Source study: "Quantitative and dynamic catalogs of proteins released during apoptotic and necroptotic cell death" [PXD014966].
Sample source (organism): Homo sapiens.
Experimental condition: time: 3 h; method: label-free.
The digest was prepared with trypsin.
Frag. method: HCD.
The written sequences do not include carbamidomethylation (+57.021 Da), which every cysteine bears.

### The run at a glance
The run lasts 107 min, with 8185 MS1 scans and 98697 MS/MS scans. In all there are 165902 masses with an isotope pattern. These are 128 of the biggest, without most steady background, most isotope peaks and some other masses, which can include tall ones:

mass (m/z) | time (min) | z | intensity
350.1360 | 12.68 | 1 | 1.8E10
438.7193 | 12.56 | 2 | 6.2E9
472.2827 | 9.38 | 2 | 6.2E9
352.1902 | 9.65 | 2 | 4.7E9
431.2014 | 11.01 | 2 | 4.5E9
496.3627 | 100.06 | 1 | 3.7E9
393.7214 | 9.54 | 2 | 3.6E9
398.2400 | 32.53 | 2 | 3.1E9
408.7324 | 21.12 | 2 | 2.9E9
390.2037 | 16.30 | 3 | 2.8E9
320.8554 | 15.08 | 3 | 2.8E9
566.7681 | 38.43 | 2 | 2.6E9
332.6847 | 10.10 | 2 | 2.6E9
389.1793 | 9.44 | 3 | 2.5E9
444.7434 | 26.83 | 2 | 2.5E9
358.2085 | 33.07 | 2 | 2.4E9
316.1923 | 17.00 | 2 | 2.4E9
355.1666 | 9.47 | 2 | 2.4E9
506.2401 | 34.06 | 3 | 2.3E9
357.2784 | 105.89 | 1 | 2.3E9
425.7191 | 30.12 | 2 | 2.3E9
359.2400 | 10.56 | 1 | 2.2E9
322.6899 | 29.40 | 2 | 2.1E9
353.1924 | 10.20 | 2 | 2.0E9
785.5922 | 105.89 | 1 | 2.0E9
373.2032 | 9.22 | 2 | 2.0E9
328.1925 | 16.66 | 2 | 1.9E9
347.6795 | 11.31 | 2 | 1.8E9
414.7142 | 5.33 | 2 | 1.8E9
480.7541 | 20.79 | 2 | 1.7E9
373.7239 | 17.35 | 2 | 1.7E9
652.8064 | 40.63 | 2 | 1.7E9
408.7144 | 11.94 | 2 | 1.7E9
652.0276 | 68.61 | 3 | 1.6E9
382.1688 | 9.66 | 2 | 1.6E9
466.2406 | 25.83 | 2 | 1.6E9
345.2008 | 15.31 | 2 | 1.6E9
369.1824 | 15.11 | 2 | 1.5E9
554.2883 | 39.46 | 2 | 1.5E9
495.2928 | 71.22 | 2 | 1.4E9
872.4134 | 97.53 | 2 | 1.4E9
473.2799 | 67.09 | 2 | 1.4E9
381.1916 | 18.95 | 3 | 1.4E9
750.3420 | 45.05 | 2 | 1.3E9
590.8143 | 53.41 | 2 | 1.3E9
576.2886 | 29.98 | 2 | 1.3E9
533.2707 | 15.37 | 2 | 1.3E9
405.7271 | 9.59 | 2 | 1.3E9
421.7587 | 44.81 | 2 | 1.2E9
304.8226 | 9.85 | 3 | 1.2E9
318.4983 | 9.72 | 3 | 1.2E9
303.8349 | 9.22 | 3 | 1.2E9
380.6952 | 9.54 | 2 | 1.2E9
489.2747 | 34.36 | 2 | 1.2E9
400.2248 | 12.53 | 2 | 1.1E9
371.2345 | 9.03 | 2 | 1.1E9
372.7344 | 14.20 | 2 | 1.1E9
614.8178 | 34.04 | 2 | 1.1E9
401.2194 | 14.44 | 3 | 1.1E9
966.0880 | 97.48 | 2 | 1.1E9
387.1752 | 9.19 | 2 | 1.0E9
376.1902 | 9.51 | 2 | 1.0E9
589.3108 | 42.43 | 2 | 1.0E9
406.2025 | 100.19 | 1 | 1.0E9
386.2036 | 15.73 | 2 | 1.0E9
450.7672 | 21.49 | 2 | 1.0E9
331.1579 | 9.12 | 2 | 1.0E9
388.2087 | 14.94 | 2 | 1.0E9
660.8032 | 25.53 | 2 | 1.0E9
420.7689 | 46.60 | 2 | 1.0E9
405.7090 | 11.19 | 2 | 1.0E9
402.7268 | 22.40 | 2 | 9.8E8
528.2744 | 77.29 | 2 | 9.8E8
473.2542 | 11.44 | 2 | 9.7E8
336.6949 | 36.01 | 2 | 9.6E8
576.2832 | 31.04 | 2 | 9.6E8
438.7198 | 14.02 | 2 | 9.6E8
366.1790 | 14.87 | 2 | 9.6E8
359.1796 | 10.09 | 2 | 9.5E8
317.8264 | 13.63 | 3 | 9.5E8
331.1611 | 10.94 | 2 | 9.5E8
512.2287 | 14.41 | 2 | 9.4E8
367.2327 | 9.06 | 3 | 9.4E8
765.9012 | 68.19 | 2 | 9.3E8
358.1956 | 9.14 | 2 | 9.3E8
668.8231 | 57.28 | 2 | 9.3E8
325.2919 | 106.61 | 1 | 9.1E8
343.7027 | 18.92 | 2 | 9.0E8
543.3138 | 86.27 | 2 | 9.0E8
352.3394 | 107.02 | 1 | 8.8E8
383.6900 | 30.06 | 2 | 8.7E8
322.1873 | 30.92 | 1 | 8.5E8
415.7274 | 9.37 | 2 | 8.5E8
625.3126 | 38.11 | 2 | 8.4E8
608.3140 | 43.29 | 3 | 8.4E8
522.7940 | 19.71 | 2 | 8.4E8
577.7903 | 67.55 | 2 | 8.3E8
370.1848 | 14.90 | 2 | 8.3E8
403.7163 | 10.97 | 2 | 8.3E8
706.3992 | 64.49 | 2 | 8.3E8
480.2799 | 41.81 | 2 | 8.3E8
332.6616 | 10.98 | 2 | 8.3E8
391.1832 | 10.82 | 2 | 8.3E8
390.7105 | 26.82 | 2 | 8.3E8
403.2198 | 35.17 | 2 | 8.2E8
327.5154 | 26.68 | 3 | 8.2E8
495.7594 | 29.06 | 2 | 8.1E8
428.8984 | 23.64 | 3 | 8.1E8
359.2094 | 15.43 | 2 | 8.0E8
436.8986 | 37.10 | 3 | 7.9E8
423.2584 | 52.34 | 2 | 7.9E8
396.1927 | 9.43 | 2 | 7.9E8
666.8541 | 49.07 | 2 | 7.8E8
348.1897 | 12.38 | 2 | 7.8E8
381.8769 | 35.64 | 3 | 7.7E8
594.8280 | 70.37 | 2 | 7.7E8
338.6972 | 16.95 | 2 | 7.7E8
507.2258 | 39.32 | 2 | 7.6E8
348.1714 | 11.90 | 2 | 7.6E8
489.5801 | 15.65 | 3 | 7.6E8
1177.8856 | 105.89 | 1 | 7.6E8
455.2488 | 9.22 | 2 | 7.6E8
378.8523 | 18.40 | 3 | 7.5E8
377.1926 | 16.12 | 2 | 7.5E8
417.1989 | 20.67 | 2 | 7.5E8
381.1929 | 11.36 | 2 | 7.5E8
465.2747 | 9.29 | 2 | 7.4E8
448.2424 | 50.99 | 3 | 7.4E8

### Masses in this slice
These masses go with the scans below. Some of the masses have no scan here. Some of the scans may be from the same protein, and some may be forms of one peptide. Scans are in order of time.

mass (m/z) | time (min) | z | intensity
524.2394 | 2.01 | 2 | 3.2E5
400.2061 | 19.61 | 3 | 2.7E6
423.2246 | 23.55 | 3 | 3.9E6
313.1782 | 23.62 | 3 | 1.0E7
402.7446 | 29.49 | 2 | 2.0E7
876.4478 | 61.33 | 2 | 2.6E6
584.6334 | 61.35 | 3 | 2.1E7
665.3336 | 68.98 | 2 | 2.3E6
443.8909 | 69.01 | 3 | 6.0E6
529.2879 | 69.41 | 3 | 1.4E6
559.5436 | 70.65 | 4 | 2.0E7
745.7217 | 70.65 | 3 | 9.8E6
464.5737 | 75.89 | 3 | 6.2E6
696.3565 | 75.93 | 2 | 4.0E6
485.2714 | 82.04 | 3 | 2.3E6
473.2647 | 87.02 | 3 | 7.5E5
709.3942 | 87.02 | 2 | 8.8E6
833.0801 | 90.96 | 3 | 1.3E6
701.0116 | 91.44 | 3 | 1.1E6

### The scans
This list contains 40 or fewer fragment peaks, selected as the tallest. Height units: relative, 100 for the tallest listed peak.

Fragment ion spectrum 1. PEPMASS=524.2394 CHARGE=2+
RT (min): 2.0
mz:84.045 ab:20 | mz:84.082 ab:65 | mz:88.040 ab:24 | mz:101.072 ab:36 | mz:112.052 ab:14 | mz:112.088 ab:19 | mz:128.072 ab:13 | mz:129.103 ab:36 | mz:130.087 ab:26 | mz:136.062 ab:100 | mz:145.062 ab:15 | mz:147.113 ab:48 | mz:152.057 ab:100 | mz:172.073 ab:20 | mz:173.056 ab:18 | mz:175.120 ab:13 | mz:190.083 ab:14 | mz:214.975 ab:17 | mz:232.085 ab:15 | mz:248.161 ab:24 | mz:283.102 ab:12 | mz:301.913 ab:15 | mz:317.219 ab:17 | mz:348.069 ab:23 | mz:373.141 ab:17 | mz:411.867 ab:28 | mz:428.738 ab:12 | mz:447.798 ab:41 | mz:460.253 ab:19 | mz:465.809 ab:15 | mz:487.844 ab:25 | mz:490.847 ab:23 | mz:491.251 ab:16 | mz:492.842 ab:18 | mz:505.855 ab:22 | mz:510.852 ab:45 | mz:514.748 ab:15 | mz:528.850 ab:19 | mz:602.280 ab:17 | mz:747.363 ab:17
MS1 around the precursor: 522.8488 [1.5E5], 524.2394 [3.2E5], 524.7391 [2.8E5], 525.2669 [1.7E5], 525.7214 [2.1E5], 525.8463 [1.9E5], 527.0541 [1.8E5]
Ions assigned: {"147.113": "y1", "248.161": "y2", "491.251": "y4", "747.363": "y6", "173.056": "b2", "129.103": "y1-H2O", "130.087": "y1-NH3", "602.280": "y5-NH3", "283.102": "b3-H2O", "88.040": "a1", "145.062": "a2", "84.045": "E-H2O immonium", "84.082": "K-NH3 immonium", "101.072": "Q immonium"}
Candidate: DGQQQNETK
ID confidence: 0.99

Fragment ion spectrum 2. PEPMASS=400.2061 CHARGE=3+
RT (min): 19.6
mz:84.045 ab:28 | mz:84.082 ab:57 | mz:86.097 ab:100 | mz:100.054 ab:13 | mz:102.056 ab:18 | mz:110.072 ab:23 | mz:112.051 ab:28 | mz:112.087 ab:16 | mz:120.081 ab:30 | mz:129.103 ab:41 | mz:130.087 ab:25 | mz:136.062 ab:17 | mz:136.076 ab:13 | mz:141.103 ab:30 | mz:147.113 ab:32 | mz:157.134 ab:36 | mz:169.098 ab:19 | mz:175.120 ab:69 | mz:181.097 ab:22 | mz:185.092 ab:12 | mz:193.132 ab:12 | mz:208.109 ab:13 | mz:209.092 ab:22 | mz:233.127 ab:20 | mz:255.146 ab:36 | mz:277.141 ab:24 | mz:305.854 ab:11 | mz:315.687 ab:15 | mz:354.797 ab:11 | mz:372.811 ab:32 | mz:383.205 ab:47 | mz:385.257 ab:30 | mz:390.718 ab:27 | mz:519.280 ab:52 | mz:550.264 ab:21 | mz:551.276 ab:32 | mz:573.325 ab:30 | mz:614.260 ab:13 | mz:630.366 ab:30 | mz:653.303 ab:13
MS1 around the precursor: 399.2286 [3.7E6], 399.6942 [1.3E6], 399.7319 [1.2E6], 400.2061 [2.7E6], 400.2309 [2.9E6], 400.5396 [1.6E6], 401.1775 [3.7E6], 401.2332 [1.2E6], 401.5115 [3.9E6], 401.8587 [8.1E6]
Ions assigned: {"175.120": "y1", "385.257": "y3", "193.132": "y3²⁺", "551.276": "y9²⁺", "185.092": "b2", "277.141": "b5²⁺", "519.280": "y9-CH4SO²⁺", "86.097": "L/I immonium", "112.087": "R-NH3 immonium"}
Candidate: PSRPDM[Oxidation]NPIR
ID confidence: 0.95

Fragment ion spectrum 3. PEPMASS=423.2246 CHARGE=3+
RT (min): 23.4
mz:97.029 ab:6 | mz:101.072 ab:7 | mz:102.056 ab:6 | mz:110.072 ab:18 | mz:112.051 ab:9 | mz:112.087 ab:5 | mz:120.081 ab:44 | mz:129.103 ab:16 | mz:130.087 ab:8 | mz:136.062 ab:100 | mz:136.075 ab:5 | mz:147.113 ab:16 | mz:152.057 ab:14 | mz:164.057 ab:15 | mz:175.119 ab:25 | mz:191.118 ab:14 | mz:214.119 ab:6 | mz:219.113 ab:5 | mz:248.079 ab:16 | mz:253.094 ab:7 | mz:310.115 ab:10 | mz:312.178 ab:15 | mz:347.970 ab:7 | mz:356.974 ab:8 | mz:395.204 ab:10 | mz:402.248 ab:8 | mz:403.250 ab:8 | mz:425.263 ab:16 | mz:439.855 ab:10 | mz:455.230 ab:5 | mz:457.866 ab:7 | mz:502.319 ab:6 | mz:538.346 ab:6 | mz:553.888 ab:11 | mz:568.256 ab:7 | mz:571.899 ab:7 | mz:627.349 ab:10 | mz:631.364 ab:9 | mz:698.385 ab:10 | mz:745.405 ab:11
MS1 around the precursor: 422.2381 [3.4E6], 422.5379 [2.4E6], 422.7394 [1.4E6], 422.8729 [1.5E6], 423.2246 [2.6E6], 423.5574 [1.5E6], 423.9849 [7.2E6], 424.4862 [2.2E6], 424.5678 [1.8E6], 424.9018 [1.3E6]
Ions assigned: {"175.119": "y1", "312.178": "y2", "425.263": "y3", "538.346": "y4", "455.230": "b4", "101.072": "Q immonium", "110.072": "H immonium", "112.087": "R-NH3 immonium"}
Candidate: PQTQM[Oxidation]QLIHR
ID confidence: 0.99

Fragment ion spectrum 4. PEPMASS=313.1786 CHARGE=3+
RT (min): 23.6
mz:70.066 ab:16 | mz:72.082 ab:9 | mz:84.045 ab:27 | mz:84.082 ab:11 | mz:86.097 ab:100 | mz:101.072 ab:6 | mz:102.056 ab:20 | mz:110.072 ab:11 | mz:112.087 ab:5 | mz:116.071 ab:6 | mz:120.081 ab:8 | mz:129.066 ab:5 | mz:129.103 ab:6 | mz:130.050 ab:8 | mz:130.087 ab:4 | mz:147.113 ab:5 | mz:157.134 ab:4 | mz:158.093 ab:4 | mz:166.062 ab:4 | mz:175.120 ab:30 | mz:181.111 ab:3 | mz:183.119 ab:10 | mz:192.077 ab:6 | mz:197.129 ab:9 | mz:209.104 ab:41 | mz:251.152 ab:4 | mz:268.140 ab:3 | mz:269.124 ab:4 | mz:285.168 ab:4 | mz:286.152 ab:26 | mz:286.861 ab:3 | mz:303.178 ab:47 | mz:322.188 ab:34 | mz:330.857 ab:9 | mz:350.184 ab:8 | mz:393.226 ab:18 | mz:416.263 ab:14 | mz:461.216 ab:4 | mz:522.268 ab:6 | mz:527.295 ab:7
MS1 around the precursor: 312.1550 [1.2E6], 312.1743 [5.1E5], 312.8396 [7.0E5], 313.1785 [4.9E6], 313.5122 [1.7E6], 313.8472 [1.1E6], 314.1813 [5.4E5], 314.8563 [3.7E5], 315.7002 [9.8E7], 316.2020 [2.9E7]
Ions assigned: {"175.120": "y1", "303.178": "y2", "416.263": "y3", "209.104": "b2", "322.188": "b3", "393.226": "b4", "522.268": "b5", "158.093": "y1-NH3", "285.168": "y2-H2O", "286.152": "y2-NH3", "527.295": "y4-H2O", "181.111": "a2", "251.152": "int(HL)", "84.045": "E-H2O immonium", "86.097": "L/I immonium", "101.072": "Q immonium", "102.056": "E immonium", "110.072": "H immonium", "112.087": "R-NH3 immonium"}
Candidate: AHLAELQR
ID confidence: 0.99

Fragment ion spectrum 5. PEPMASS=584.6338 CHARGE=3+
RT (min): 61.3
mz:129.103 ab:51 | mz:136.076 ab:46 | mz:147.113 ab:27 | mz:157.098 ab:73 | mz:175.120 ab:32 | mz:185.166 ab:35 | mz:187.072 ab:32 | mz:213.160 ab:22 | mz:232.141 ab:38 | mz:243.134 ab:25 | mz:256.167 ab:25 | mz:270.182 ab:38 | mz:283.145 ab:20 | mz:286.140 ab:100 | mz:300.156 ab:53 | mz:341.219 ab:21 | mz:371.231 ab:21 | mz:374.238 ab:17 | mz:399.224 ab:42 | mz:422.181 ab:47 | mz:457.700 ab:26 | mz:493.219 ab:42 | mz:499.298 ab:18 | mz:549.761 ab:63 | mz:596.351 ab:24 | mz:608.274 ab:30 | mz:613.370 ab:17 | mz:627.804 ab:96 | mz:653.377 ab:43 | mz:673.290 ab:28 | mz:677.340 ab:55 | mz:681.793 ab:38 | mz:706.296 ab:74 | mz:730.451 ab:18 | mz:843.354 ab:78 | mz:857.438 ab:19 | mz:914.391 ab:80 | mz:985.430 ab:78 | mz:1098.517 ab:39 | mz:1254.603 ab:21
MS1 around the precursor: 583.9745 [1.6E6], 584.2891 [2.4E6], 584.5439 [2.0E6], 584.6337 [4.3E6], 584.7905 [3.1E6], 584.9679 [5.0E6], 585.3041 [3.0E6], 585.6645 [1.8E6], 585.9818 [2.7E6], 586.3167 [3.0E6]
Ions assigned: {"175.120": "y1", "232.141": "y2", "706.296": "y6", "843.354": "y7", "422.181": "y7²⁺", "914.391": "y8", "457.700": "y8²⁺", "985.430": "y9", "493.219": "y9²⁺", "1098.517": "y10", "549.761": "y10²⁺", "1254.603": "y12", "627.804": "y12²⁺", "677.340": "y13²⁺", "157.098": "b2", "286.140": "b3", "399.224": "b4", "129.103": "a2", "371.231": "a4", "185.166": "int(LV-CO)", "187.072": "int(GE)", "213.160": "int(LV)", "243.134": "int(EL)", "256.167": "int(VGV)", "270.182": "int(LVG)", "300.156": "int(GEL)", "341.219": "int(GVLA)"}
Candidate: VGELVGVLAAHCQGEGR
ID confidence: 0.99

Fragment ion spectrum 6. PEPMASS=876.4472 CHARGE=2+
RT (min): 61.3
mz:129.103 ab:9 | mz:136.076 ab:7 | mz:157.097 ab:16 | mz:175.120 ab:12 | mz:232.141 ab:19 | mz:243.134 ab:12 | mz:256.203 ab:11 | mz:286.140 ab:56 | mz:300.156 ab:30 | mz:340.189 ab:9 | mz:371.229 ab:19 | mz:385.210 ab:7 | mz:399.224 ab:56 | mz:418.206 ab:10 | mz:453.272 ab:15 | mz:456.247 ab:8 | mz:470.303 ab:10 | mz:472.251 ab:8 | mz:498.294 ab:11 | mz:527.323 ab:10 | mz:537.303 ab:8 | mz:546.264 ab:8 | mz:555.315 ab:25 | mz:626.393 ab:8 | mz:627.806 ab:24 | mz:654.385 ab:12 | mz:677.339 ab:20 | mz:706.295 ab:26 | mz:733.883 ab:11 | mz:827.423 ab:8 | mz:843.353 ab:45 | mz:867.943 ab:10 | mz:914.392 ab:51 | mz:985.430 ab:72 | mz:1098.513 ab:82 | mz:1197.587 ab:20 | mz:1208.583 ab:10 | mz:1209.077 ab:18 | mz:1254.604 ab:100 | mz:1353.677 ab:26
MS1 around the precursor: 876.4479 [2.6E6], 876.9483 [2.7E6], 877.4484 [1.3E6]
The same neutral mass as scan 5, at another charge and at about the same time. The peaks in common include scan 5's y6, y7, y8, y9, y10, y12, y12²⁺ and y13²⁺.
Ions assigned: {"175.120": "y1", "232.141": "y2", "418.206": "y4", "546.264": "y5", "706.295": "y6", "843.353": "y7", "914.392": "y8", "985.430": "y9", "1098.513": "y10", "1197.587": "y11", "1254.604": "y12", "627.806": "y12²⁺", "1353.677": "y13", "677.339": "y13²⁺", "733.883": "y14²⁺", "157.097": "b2", "286.140": "b3", "399.224": "b4", "498.294": "b5", "555.315": "b6", "654.385": "b7", "537.303": "b6-H2O", "129.103": "a2", "371.229": "a4", "527.323": "a6", "626.393": "a7", "867.943": "precursor-NH3²⁺", "243.134": "int(EL)", "300.156": "int(GEL)"}
Candidate: VGELVGVLAAHCQGEGR
ID confidence: 0.99

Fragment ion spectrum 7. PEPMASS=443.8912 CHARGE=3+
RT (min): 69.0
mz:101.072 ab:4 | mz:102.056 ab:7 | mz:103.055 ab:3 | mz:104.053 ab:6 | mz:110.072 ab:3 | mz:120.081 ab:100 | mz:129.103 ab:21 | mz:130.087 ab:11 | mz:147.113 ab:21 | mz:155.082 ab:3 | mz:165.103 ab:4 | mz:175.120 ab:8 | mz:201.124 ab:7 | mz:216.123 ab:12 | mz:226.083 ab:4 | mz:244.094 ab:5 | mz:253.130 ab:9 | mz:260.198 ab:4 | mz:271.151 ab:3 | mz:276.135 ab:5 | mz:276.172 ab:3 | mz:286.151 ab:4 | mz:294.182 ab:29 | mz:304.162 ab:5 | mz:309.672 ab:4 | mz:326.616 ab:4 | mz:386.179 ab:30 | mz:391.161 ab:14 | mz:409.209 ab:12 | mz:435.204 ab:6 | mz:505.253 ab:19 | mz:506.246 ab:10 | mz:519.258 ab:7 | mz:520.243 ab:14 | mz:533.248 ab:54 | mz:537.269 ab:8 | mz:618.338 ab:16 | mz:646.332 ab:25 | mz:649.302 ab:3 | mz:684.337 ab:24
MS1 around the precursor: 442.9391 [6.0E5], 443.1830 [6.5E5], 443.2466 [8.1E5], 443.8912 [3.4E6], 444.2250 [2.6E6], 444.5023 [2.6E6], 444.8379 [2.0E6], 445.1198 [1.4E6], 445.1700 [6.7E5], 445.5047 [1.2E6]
Ions assigned: {"147.113": "y1", "294.182": "y2", "409.209": "y3", "537.269": "y4", "684.337": "y5", "271.151": "b2", "386.179": "b3", "533.248": "b4", "646.332": "b5", "129.103": "y1-H2O", "130.087": "y1-NH3", "276.172": "y2-H2O", "519.258": "y4-H2O", "520.243": "y4-NH3", "505.253": "a4", "618.338": "a5", "244.094": "int(QD)", "276.135": "int(FQ)", "391.161": "int(FQD)", "101.072": "Q immonium", "120.081": "F immonium"}
Candidate: NRDFLFQDFK
ID confidence: 0.99

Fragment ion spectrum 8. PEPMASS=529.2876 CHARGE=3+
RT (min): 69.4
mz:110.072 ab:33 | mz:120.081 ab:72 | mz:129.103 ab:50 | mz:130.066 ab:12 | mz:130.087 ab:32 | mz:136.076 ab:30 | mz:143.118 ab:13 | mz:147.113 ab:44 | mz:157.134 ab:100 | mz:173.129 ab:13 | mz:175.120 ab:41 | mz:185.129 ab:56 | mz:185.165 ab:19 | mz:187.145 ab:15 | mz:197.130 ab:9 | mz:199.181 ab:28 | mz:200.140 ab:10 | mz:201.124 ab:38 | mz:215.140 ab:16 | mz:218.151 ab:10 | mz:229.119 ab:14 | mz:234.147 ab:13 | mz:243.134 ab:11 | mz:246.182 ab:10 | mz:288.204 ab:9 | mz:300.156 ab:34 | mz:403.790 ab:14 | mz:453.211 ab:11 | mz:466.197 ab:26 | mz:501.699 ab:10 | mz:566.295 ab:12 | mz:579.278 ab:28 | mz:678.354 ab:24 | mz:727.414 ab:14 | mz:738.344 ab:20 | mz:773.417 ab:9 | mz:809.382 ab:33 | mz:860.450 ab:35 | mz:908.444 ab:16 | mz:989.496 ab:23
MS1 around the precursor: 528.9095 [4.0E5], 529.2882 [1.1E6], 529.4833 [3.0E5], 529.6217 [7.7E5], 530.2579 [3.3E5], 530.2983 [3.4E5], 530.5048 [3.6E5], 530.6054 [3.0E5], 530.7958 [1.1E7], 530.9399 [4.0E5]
Ions assigned: {"147.113": "y1", "234.147": "y2", "773.417": "y7", "860.450": "y8", "989.496": "y9", "185.129": "b2", "129.103": "y1-H2O", "130.087": "y1-NH3", "157.134": "a2", "300.156": "int(LAD)", "110.072": "H immonium"}
Candidate: ALLADLESTTSHISK
ID confidence: 0.90

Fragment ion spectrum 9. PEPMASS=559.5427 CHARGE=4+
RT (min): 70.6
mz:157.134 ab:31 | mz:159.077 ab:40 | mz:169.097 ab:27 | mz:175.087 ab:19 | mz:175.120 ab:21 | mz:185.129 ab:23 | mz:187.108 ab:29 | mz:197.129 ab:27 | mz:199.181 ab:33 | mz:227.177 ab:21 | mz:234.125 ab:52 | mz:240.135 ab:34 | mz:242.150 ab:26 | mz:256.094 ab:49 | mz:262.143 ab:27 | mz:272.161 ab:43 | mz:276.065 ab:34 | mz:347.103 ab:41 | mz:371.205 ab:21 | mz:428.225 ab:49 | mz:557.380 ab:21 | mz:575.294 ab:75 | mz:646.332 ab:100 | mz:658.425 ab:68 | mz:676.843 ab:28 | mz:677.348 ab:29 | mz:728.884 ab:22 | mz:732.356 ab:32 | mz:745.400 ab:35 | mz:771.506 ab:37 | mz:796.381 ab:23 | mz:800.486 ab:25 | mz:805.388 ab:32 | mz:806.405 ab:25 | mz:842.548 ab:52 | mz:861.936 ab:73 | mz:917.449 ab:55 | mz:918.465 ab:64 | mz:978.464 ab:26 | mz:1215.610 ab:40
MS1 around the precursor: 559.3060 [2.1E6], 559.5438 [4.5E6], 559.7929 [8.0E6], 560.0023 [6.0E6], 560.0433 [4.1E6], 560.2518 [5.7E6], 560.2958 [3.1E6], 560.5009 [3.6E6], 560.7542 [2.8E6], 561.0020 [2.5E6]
Ions assigned: {"371.205": "y3", "428.225": "y4", "575.294": "y5", "646.332": "y6", "745.400": "y7", "917.449": "y9", "1215.610": "y12", "676.843": "y13²⁺", "805.388": "y15²⁺", "861.936": "y16²⁺", "242.150": "b3", "732.356": "y14-NH3²⁺", "796.381": "y15-H2O²⁺", "157.134": "int(AL-CO)", "159.077": "int(SA)", "169.097": "int(VS-H2O)", "185.129": "int(AL)", "187.108": "int(VS)", "199.181": "int(LL-CO)", "227.177": "int(LL)", "272.161": "int(SAL)", "677.348": "y13²⁺ isotope"}
Candidate: AAVSALLEQHGLQGDVAFGHSK
ID confidence: 0.99

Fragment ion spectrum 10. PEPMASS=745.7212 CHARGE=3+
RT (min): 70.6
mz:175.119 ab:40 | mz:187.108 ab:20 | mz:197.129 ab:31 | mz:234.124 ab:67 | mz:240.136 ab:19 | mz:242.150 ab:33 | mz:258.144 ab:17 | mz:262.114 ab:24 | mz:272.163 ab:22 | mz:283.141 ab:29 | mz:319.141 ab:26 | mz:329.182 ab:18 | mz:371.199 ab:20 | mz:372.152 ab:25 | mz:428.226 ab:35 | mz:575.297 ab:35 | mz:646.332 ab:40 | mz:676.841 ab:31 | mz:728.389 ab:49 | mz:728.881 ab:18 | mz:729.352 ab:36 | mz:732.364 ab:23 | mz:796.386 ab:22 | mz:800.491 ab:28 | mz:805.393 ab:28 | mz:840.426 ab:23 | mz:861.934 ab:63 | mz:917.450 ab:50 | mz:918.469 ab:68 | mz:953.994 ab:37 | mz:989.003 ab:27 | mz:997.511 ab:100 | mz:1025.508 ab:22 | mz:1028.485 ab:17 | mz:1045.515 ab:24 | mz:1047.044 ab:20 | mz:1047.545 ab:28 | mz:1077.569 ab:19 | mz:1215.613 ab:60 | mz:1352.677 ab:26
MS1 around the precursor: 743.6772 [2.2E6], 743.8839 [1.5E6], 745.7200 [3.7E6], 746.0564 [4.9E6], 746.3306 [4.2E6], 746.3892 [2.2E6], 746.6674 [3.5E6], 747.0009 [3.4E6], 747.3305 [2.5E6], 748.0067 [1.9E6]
The same neutral mass as scan 9, at another charge and at about the same time. Recurring here: that scan's y4, y5, y6, y9, y12, y13²⁺, y15²⁺ and y16²⁺.
Ions assigned: {"428.226": "y4", "575.297": "y5", "646.332": "y6", "917.450": "y9", "1045.515": "y10", "1215.613": "y12", "1352.677": "y13", "676.841": "y13²⁺", "805.393": "y15²⁺", "861.934": "y16²⁺", "918.469": "y17²⁺", "953.994": "y18²⁺", "997.511": "y19²⁺", "1047.044": "y20²⁺", "242.150": "b3", "329.182": "b4", "1077.569": "b11", "1028.485": "y10-NH3", "796.386": "y15-H2O²⁺", "989.003": "y19-NH3²⁺", "187.108": "int(VS)", "240.136": "int(AVS-H2O)", "258.144": "int(AVS)", "272.163": "int(SAL)", "1047.545": "y20²⁺ isotope"}
Candidate: AAVSALLEQHGLQGDVAFGHSK
ID confidence: 0.99

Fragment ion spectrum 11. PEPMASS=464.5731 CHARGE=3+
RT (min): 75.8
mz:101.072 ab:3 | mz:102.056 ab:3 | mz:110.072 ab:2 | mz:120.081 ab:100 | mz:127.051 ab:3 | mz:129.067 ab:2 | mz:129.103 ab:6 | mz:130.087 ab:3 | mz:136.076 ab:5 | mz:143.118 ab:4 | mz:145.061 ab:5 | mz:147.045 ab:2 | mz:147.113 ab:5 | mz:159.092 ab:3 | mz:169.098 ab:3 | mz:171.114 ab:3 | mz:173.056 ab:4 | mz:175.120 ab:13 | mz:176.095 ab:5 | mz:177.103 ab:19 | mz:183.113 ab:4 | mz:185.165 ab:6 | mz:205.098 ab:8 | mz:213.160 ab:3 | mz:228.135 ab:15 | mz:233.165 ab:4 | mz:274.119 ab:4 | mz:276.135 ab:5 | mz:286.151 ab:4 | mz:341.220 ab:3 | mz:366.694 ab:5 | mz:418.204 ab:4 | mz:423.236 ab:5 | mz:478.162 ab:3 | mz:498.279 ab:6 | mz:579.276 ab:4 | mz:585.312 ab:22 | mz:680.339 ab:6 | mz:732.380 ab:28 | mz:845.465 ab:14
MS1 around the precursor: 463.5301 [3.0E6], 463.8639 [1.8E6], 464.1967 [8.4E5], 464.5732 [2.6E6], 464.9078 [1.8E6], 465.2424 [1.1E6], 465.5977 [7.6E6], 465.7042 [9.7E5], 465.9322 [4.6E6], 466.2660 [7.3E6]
Ions assigned: {"175.120": "y1", "498.279": "y4", "585.312": "y5", "732.380": "y6", "366.694": "y6²⁺", "845.465": "y7", "423.236": "y7²⁺", "173.056": "b2", "145.061": "a2", "101.072": "int(GA-CO)", "129.067": "int(GA)", "143.118": "int(AV-CO)", "171.114": "int(AV)", "177.103": "int(GF-CO)", "185.165": "int(VL-CO)", "205.098": "int(GF)", "213.160": "int(VL)", "228.135": "int(GAV)", "276.135": "int(FGA)", "341.220": "int(GAVL)", "110.072": "H immonium", "120.081": "F immonium"}
Candidate: DGFGAVLFSSHVR
ID confidence: 0.99

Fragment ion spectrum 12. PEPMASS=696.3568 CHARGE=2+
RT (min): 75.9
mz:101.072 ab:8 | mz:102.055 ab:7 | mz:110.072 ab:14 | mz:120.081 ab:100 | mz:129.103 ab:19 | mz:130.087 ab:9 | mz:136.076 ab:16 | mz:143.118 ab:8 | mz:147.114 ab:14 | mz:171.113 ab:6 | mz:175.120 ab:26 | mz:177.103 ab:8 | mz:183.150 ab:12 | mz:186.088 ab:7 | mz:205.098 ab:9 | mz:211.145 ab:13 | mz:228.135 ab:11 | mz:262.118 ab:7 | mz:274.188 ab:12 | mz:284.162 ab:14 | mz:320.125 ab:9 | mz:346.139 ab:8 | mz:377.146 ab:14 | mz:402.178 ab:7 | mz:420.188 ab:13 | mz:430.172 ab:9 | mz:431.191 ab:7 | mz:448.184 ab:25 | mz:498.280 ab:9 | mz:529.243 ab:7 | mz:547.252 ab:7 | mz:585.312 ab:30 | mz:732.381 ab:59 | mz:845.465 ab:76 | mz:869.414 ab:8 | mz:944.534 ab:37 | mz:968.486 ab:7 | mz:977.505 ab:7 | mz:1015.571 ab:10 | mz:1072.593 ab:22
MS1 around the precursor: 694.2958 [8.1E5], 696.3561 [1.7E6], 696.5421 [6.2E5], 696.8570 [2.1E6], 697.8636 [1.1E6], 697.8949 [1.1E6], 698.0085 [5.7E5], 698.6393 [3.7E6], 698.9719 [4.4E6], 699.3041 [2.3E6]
Same neutral mass as scan 11, in a different charge state and at about the same time. Recurring here: scan 11's y1, y4, y5, y6 and y7.
Ions assigned: {"175.120": "y1", "274.188": "y2", "498.280": "y4", "585.312": "y5", "732.381": "y6", "845.465": "y7", "944.534": "y8", "1015.571": "y9", "1072.593": "y10", "320.125": "b3", "377.146": "b4", "448.184": "b5", "547.252": "b6", "430.172": "b5-H2O", "529.243": "b6-H2O", "420.188": "a5", "143.118": "int(AV-CO)", "171.113": "int(AV)", "177.103": "int(GF-CO)", "205.098": "int(GF)", "228.135": "int(GAV)", "262.118": "int(GFG)", "110.072": "H immonium", "120.081": "F immonium"}
Candidate: DGFGAVLFSSHVR
ID confidence: 0.99

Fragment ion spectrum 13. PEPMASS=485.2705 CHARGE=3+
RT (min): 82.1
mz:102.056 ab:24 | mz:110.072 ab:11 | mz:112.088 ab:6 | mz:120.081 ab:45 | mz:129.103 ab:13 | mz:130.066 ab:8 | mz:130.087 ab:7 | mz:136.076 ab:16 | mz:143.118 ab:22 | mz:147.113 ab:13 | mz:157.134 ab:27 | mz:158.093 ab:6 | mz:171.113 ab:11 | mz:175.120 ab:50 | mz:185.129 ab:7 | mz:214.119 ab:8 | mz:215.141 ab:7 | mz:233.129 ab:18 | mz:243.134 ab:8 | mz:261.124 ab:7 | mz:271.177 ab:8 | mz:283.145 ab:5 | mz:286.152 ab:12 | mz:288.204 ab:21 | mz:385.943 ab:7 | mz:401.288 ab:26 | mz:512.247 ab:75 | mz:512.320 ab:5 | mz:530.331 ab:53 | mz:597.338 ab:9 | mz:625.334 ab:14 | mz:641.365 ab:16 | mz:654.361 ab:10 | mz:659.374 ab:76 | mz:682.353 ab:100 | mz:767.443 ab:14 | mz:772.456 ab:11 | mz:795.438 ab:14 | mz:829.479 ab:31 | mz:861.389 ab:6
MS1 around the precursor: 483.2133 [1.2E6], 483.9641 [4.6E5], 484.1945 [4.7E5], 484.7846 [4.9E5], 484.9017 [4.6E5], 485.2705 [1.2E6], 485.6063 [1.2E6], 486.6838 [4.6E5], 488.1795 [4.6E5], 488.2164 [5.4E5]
Ions assigned: {"175.120": "y1", "288.204": "y2", "401.288": "y3", "530.331": "y4", "659.374": "y5", "772.456": "y6", "286.152": "b2", "682.353": "b6", "795.438": "b7", "158.093": "y1-NH3", "271.177": "y2-NH3", "512.320": "y4-H2O", "641.365": "y5-H2O", "654.361": "a6", "767.443": "a7", "215.141": "int(EL-CO)", "243.134": "int(EL)", "102.056": "E immonium", "112.088": "R-NH3 immonium"}
Candidate: REGELPLEELLR
ID confidence: 0.99

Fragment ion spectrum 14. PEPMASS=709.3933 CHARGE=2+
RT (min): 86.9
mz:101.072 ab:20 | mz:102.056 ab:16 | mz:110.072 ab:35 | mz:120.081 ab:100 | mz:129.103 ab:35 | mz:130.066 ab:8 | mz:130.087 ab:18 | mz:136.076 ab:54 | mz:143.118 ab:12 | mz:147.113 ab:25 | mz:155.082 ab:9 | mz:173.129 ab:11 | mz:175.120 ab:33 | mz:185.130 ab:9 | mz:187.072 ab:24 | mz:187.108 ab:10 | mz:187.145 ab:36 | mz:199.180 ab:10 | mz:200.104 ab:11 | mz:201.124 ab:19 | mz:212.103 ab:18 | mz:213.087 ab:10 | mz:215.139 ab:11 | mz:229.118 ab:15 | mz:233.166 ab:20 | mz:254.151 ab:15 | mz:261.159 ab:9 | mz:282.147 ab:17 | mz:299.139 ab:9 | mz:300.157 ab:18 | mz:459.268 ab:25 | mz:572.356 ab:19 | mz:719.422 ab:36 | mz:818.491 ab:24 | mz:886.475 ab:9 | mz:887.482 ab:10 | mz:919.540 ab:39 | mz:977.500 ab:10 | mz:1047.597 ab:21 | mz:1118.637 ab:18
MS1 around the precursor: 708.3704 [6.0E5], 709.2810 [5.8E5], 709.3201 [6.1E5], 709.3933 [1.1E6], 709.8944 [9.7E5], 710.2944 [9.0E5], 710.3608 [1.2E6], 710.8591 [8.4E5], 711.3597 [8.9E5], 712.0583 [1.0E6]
Ions assigned: {"175.120": "y1", "459.268": "y4", "572.356": "y5", "719.422": "y6", "818.491": "y7", "919.540": "y8", "1047.597": "y9", "1118.637": "y10", "187.072": "b2", "300.157": "b3", "282.147": "b3-H2O", "102.056": "a1", "173.129": "int(TV-CO)", "185.130": "int(IA)", "200.104": "int(AQ)", "201.124": "int(TV)", "233.166": "int(FL-CO)", "261.159": "int(FL)", "101.072": "Q immonium", "120.081": "F immonium"}
Candidate: EGIAQTVFLGLNR
ID confidence: 0.99

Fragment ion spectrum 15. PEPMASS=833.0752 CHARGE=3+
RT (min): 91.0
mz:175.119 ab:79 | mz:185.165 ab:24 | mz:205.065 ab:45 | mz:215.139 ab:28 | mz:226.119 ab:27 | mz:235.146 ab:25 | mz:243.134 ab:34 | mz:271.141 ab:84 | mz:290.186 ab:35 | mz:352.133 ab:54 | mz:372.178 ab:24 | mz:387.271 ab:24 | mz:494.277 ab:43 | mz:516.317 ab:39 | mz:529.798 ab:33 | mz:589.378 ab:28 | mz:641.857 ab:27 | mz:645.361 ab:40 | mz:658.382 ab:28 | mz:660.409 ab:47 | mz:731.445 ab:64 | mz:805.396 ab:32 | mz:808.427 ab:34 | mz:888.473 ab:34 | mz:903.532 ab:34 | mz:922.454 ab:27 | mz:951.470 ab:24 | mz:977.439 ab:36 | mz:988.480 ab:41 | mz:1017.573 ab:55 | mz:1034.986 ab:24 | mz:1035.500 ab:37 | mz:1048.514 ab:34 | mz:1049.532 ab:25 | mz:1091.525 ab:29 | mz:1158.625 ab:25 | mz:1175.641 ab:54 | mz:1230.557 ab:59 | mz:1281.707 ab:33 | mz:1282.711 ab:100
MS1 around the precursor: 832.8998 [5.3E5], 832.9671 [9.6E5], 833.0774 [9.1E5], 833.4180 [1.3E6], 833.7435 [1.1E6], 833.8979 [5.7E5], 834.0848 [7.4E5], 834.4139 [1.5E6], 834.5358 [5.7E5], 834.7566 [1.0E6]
Ions assigned: {"175.119": "y1", "387.271": "y3", "660.409": "y6", "731.445": "y7", "903.532": "y9", "1017.573": "y10", "1175.641": "y12", "205.065": "b2", "352.133": "b3", "1158.625": "y12-NH3"}
Candidate: GM[Oxidation]FLSQEDVEAVSANATAATTVLR
ID confidence: 0.90

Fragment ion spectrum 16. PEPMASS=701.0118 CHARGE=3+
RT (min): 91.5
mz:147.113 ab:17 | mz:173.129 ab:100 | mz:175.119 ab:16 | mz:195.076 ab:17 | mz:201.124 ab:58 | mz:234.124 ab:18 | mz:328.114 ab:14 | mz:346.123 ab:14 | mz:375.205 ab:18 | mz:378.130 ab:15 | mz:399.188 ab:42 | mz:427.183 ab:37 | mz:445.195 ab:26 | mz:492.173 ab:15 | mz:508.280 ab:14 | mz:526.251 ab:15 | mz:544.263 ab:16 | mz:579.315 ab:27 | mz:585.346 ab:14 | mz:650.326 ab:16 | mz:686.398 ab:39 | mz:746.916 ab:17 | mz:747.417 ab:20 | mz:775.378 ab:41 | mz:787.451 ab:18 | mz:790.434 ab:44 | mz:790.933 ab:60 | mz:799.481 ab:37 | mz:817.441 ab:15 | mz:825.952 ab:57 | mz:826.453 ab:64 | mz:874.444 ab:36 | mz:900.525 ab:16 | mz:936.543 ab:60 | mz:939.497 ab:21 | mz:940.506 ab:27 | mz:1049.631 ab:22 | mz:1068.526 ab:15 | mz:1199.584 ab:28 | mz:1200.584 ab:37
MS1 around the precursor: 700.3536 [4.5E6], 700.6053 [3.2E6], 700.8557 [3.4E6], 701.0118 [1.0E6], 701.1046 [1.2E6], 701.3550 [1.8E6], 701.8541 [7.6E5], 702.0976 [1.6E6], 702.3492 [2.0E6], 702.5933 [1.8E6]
Ions assigned: {"147.113": "y1", "775.378": "b6", "874.444": "b7"}
Candidate: RFNIDEVLQEWEAEHGK via the M+1 peak
ID confidence: 0.35
Could also be: something unlisted [0.65]

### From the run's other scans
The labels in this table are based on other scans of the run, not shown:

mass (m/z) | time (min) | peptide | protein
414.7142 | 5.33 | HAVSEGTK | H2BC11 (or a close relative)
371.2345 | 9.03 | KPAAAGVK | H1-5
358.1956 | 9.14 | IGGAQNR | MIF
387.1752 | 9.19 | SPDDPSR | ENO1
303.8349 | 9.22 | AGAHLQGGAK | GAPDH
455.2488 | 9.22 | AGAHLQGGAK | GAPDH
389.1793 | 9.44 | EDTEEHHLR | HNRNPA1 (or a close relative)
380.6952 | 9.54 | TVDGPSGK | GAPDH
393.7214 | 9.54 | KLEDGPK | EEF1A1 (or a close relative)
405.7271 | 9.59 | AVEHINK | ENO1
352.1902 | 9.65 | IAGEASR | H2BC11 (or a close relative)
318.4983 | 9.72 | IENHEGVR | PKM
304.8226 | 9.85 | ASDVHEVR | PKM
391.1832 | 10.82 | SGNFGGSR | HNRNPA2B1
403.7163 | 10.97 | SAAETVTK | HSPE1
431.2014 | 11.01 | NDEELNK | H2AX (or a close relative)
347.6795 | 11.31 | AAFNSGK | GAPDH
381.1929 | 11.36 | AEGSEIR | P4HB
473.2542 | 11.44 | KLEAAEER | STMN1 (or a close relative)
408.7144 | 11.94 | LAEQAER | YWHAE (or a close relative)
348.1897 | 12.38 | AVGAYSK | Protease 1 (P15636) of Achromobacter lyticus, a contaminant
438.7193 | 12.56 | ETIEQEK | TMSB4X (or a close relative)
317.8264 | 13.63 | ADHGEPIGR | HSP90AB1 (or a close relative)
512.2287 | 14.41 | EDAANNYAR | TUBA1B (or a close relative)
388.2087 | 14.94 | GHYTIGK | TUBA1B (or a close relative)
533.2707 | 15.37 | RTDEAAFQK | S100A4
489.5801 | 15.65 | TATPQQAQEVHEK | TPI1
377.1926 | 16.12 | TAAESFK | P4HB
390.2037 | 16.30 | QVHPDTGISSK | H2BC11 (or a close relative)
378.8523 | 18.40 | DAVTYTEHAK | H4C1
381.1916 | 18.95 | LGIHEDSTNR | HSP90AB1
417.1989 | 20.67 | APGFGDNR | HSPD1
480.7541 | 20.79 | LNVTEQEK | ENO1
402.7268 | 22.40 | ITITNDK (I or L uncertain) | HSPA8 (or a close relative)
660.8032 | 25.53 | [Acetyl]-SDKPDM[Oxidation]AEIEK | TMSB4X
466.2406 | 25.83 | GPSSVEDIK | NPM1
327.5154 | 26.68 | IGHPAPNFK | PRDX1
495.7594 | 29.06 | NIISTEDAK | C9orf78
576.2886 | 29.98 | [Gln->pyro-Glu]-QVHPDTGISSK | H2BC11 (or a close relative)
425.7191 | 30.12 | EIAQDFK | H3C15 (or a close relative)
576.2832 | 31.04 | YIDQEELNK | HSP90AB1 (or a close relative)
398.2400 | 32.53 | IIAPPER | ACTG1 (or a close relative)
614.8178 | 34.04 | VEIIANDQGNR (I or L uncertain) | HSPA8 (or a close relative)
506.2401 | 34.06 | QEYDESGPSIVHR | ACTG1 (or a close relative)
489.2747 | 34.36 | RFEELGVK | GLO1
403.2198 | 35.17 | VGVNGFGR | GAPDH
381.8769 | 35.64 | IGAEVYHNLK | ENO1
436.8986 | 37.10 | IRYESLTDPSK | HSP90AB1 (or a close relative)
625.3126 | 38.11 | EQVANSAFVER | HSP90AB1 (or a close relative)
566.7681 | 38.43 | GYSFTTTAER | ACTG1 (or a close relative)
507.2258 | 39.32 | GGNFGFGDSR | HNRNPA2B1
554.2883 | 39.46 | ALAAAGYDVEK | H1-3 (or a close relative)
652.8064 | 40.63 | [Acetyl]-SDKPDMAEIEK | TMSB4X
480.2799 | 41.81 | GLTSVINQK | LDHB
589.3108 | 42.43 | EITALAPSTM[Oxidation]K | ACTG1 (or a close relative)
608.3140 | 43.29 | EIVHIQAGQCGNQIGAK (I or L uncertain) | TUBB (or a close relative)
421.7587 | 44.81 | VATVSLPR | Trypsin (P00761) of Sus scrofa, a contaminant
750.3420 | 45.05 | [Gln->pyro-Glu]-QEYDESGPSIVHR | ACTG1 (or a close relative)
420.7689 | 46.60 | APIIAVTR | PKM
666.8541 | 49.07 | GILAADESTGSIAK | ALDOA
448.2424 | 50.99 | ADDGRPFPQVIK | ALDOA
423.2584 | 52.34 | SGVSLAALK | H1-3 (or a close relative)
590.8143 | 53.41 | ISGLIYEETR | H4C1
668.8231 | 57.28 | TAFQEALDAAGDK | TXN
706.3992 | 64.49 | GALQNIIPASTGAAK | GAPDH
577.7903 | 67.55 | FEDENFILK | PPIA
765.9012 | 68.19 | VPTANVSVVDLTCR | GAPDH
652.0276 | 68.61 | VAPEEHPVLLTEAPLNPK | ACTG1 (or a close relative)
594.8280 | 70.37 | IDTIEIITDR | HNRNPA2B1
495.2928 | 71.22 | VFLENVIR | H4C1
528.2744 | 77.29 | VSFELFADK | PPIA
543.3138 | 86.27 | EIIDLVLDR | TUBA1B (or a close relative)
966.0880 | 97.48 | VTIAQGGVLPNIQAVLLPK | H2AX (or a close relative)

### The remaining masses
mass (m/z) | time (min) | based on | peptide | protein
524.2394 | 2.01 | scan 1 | DGQQQNETK | MAP7D3
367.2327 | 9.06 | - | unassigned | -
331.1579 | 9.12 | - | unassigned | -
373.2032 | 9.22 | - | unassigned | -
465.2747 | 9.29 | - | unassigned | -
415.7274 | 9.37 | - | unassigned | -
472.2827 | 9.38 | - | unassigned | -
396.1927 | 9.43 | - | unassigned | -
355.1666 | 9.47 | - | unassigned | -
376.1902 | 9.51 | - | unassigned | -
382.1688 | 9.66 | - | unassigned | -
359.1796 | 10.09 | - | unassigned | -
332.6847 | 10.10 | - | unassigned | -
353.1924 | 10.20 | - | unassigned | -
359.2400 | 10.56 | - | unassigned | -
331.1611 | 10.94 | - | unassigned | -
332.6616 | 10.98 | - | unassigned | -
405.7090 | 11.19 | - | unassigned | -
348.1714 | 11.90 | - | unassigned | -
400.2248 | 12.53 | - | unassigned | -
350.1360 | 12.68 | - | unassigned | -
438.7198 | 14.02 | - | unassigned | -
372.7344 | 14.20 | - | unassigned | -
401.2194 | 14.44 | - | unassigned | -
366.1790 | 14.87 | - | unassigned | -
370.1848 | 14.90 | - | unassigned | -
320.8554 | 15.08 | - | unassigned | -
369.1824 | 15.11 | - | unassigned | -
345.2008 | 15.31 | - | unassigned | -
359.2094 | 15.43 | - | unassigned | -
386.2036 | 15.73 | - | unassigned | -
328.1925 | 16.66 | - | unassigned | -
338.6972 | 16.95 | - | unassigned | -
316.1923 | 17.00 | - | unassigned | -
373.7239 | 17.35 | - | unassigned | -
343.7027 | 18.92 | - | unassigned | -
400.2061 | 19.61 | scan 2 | PSRPDM[Oxidation]NPIR | CMTR1
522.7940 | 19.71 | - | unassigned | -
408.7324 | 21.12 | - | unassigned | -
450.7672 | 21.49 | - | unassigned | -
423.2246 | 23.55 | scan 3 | PQTQM[Oxidation]QLIHR | DBR1
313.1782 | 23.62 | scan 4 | AHLAELQR | MYO1G
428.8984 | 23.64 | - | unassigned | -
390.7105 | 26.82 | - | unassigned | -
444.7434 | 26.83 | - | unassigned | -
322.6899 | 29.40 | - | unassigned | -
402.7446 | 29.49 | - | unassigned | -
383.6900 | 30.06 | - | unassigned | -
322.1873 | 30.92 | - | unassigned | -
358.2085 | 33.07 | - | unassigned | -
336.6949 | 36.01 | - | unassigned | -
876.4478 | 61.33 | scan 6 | VGELVGVLAAHCQGEGR | MYO1G
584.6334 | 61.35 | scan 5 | VGELVGVLAAHCQGEGR | MYO1G
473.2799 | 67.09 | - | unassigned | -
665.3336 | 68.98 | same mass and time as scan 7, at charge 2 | NRDFLFQDFK | MYO1G
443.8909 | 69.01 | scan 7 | NRDFLFQDFK | MYO1G
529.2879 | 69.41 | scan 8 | ALLADLESTTSHISK | PXN
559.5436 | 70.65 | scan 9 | AAVSALLEQHGLQGDVAFGHSK | MYO1G
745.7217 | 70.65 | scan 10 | AAVSALLEQHGLQGDVAFGHSK | MYO1G
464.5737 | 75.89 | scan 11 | DGFGAVLFSSHVR | MYO1G
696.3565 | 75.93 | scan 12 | DGFGAVLFSSHVR | MYO1G
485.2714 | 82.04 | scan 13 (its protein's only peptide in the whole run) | REGELPLEELLR | SRCAP (rests on one peptide)
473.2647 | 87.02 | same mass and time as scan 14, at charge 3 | EGIAQTVFLGLNR | GSS
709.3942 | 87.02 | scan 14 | EGIAQTVFLGLNR | GSS
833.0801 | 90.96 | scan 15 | GM[Oxidation]FLSQEDVEAVSANATAATTVLR | RCOR1
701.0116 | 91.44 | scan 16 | RFNIDEVLQEWEAEHGK via the M+1 peak (only a guess) | RCOR1, if the peptide is right
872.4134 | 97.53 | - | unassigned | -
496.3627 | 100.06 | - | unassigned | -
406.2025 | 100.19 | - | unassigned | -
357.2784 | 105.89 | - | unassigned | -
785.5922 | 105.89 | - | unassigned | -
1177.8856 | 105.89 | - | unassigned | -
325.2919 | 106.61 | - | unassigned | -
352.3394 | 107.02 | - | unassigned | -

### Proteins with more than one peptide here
- Scans 4, 5, 6, 7, 9, 10, 11 and 12: 5 peptides of Unconventional myosin-Ig (MYO1G, B0I1T2). These scans cover residues 535-544, 669-690, 750-757, 864-876 and 954-970 of its 1018 residues.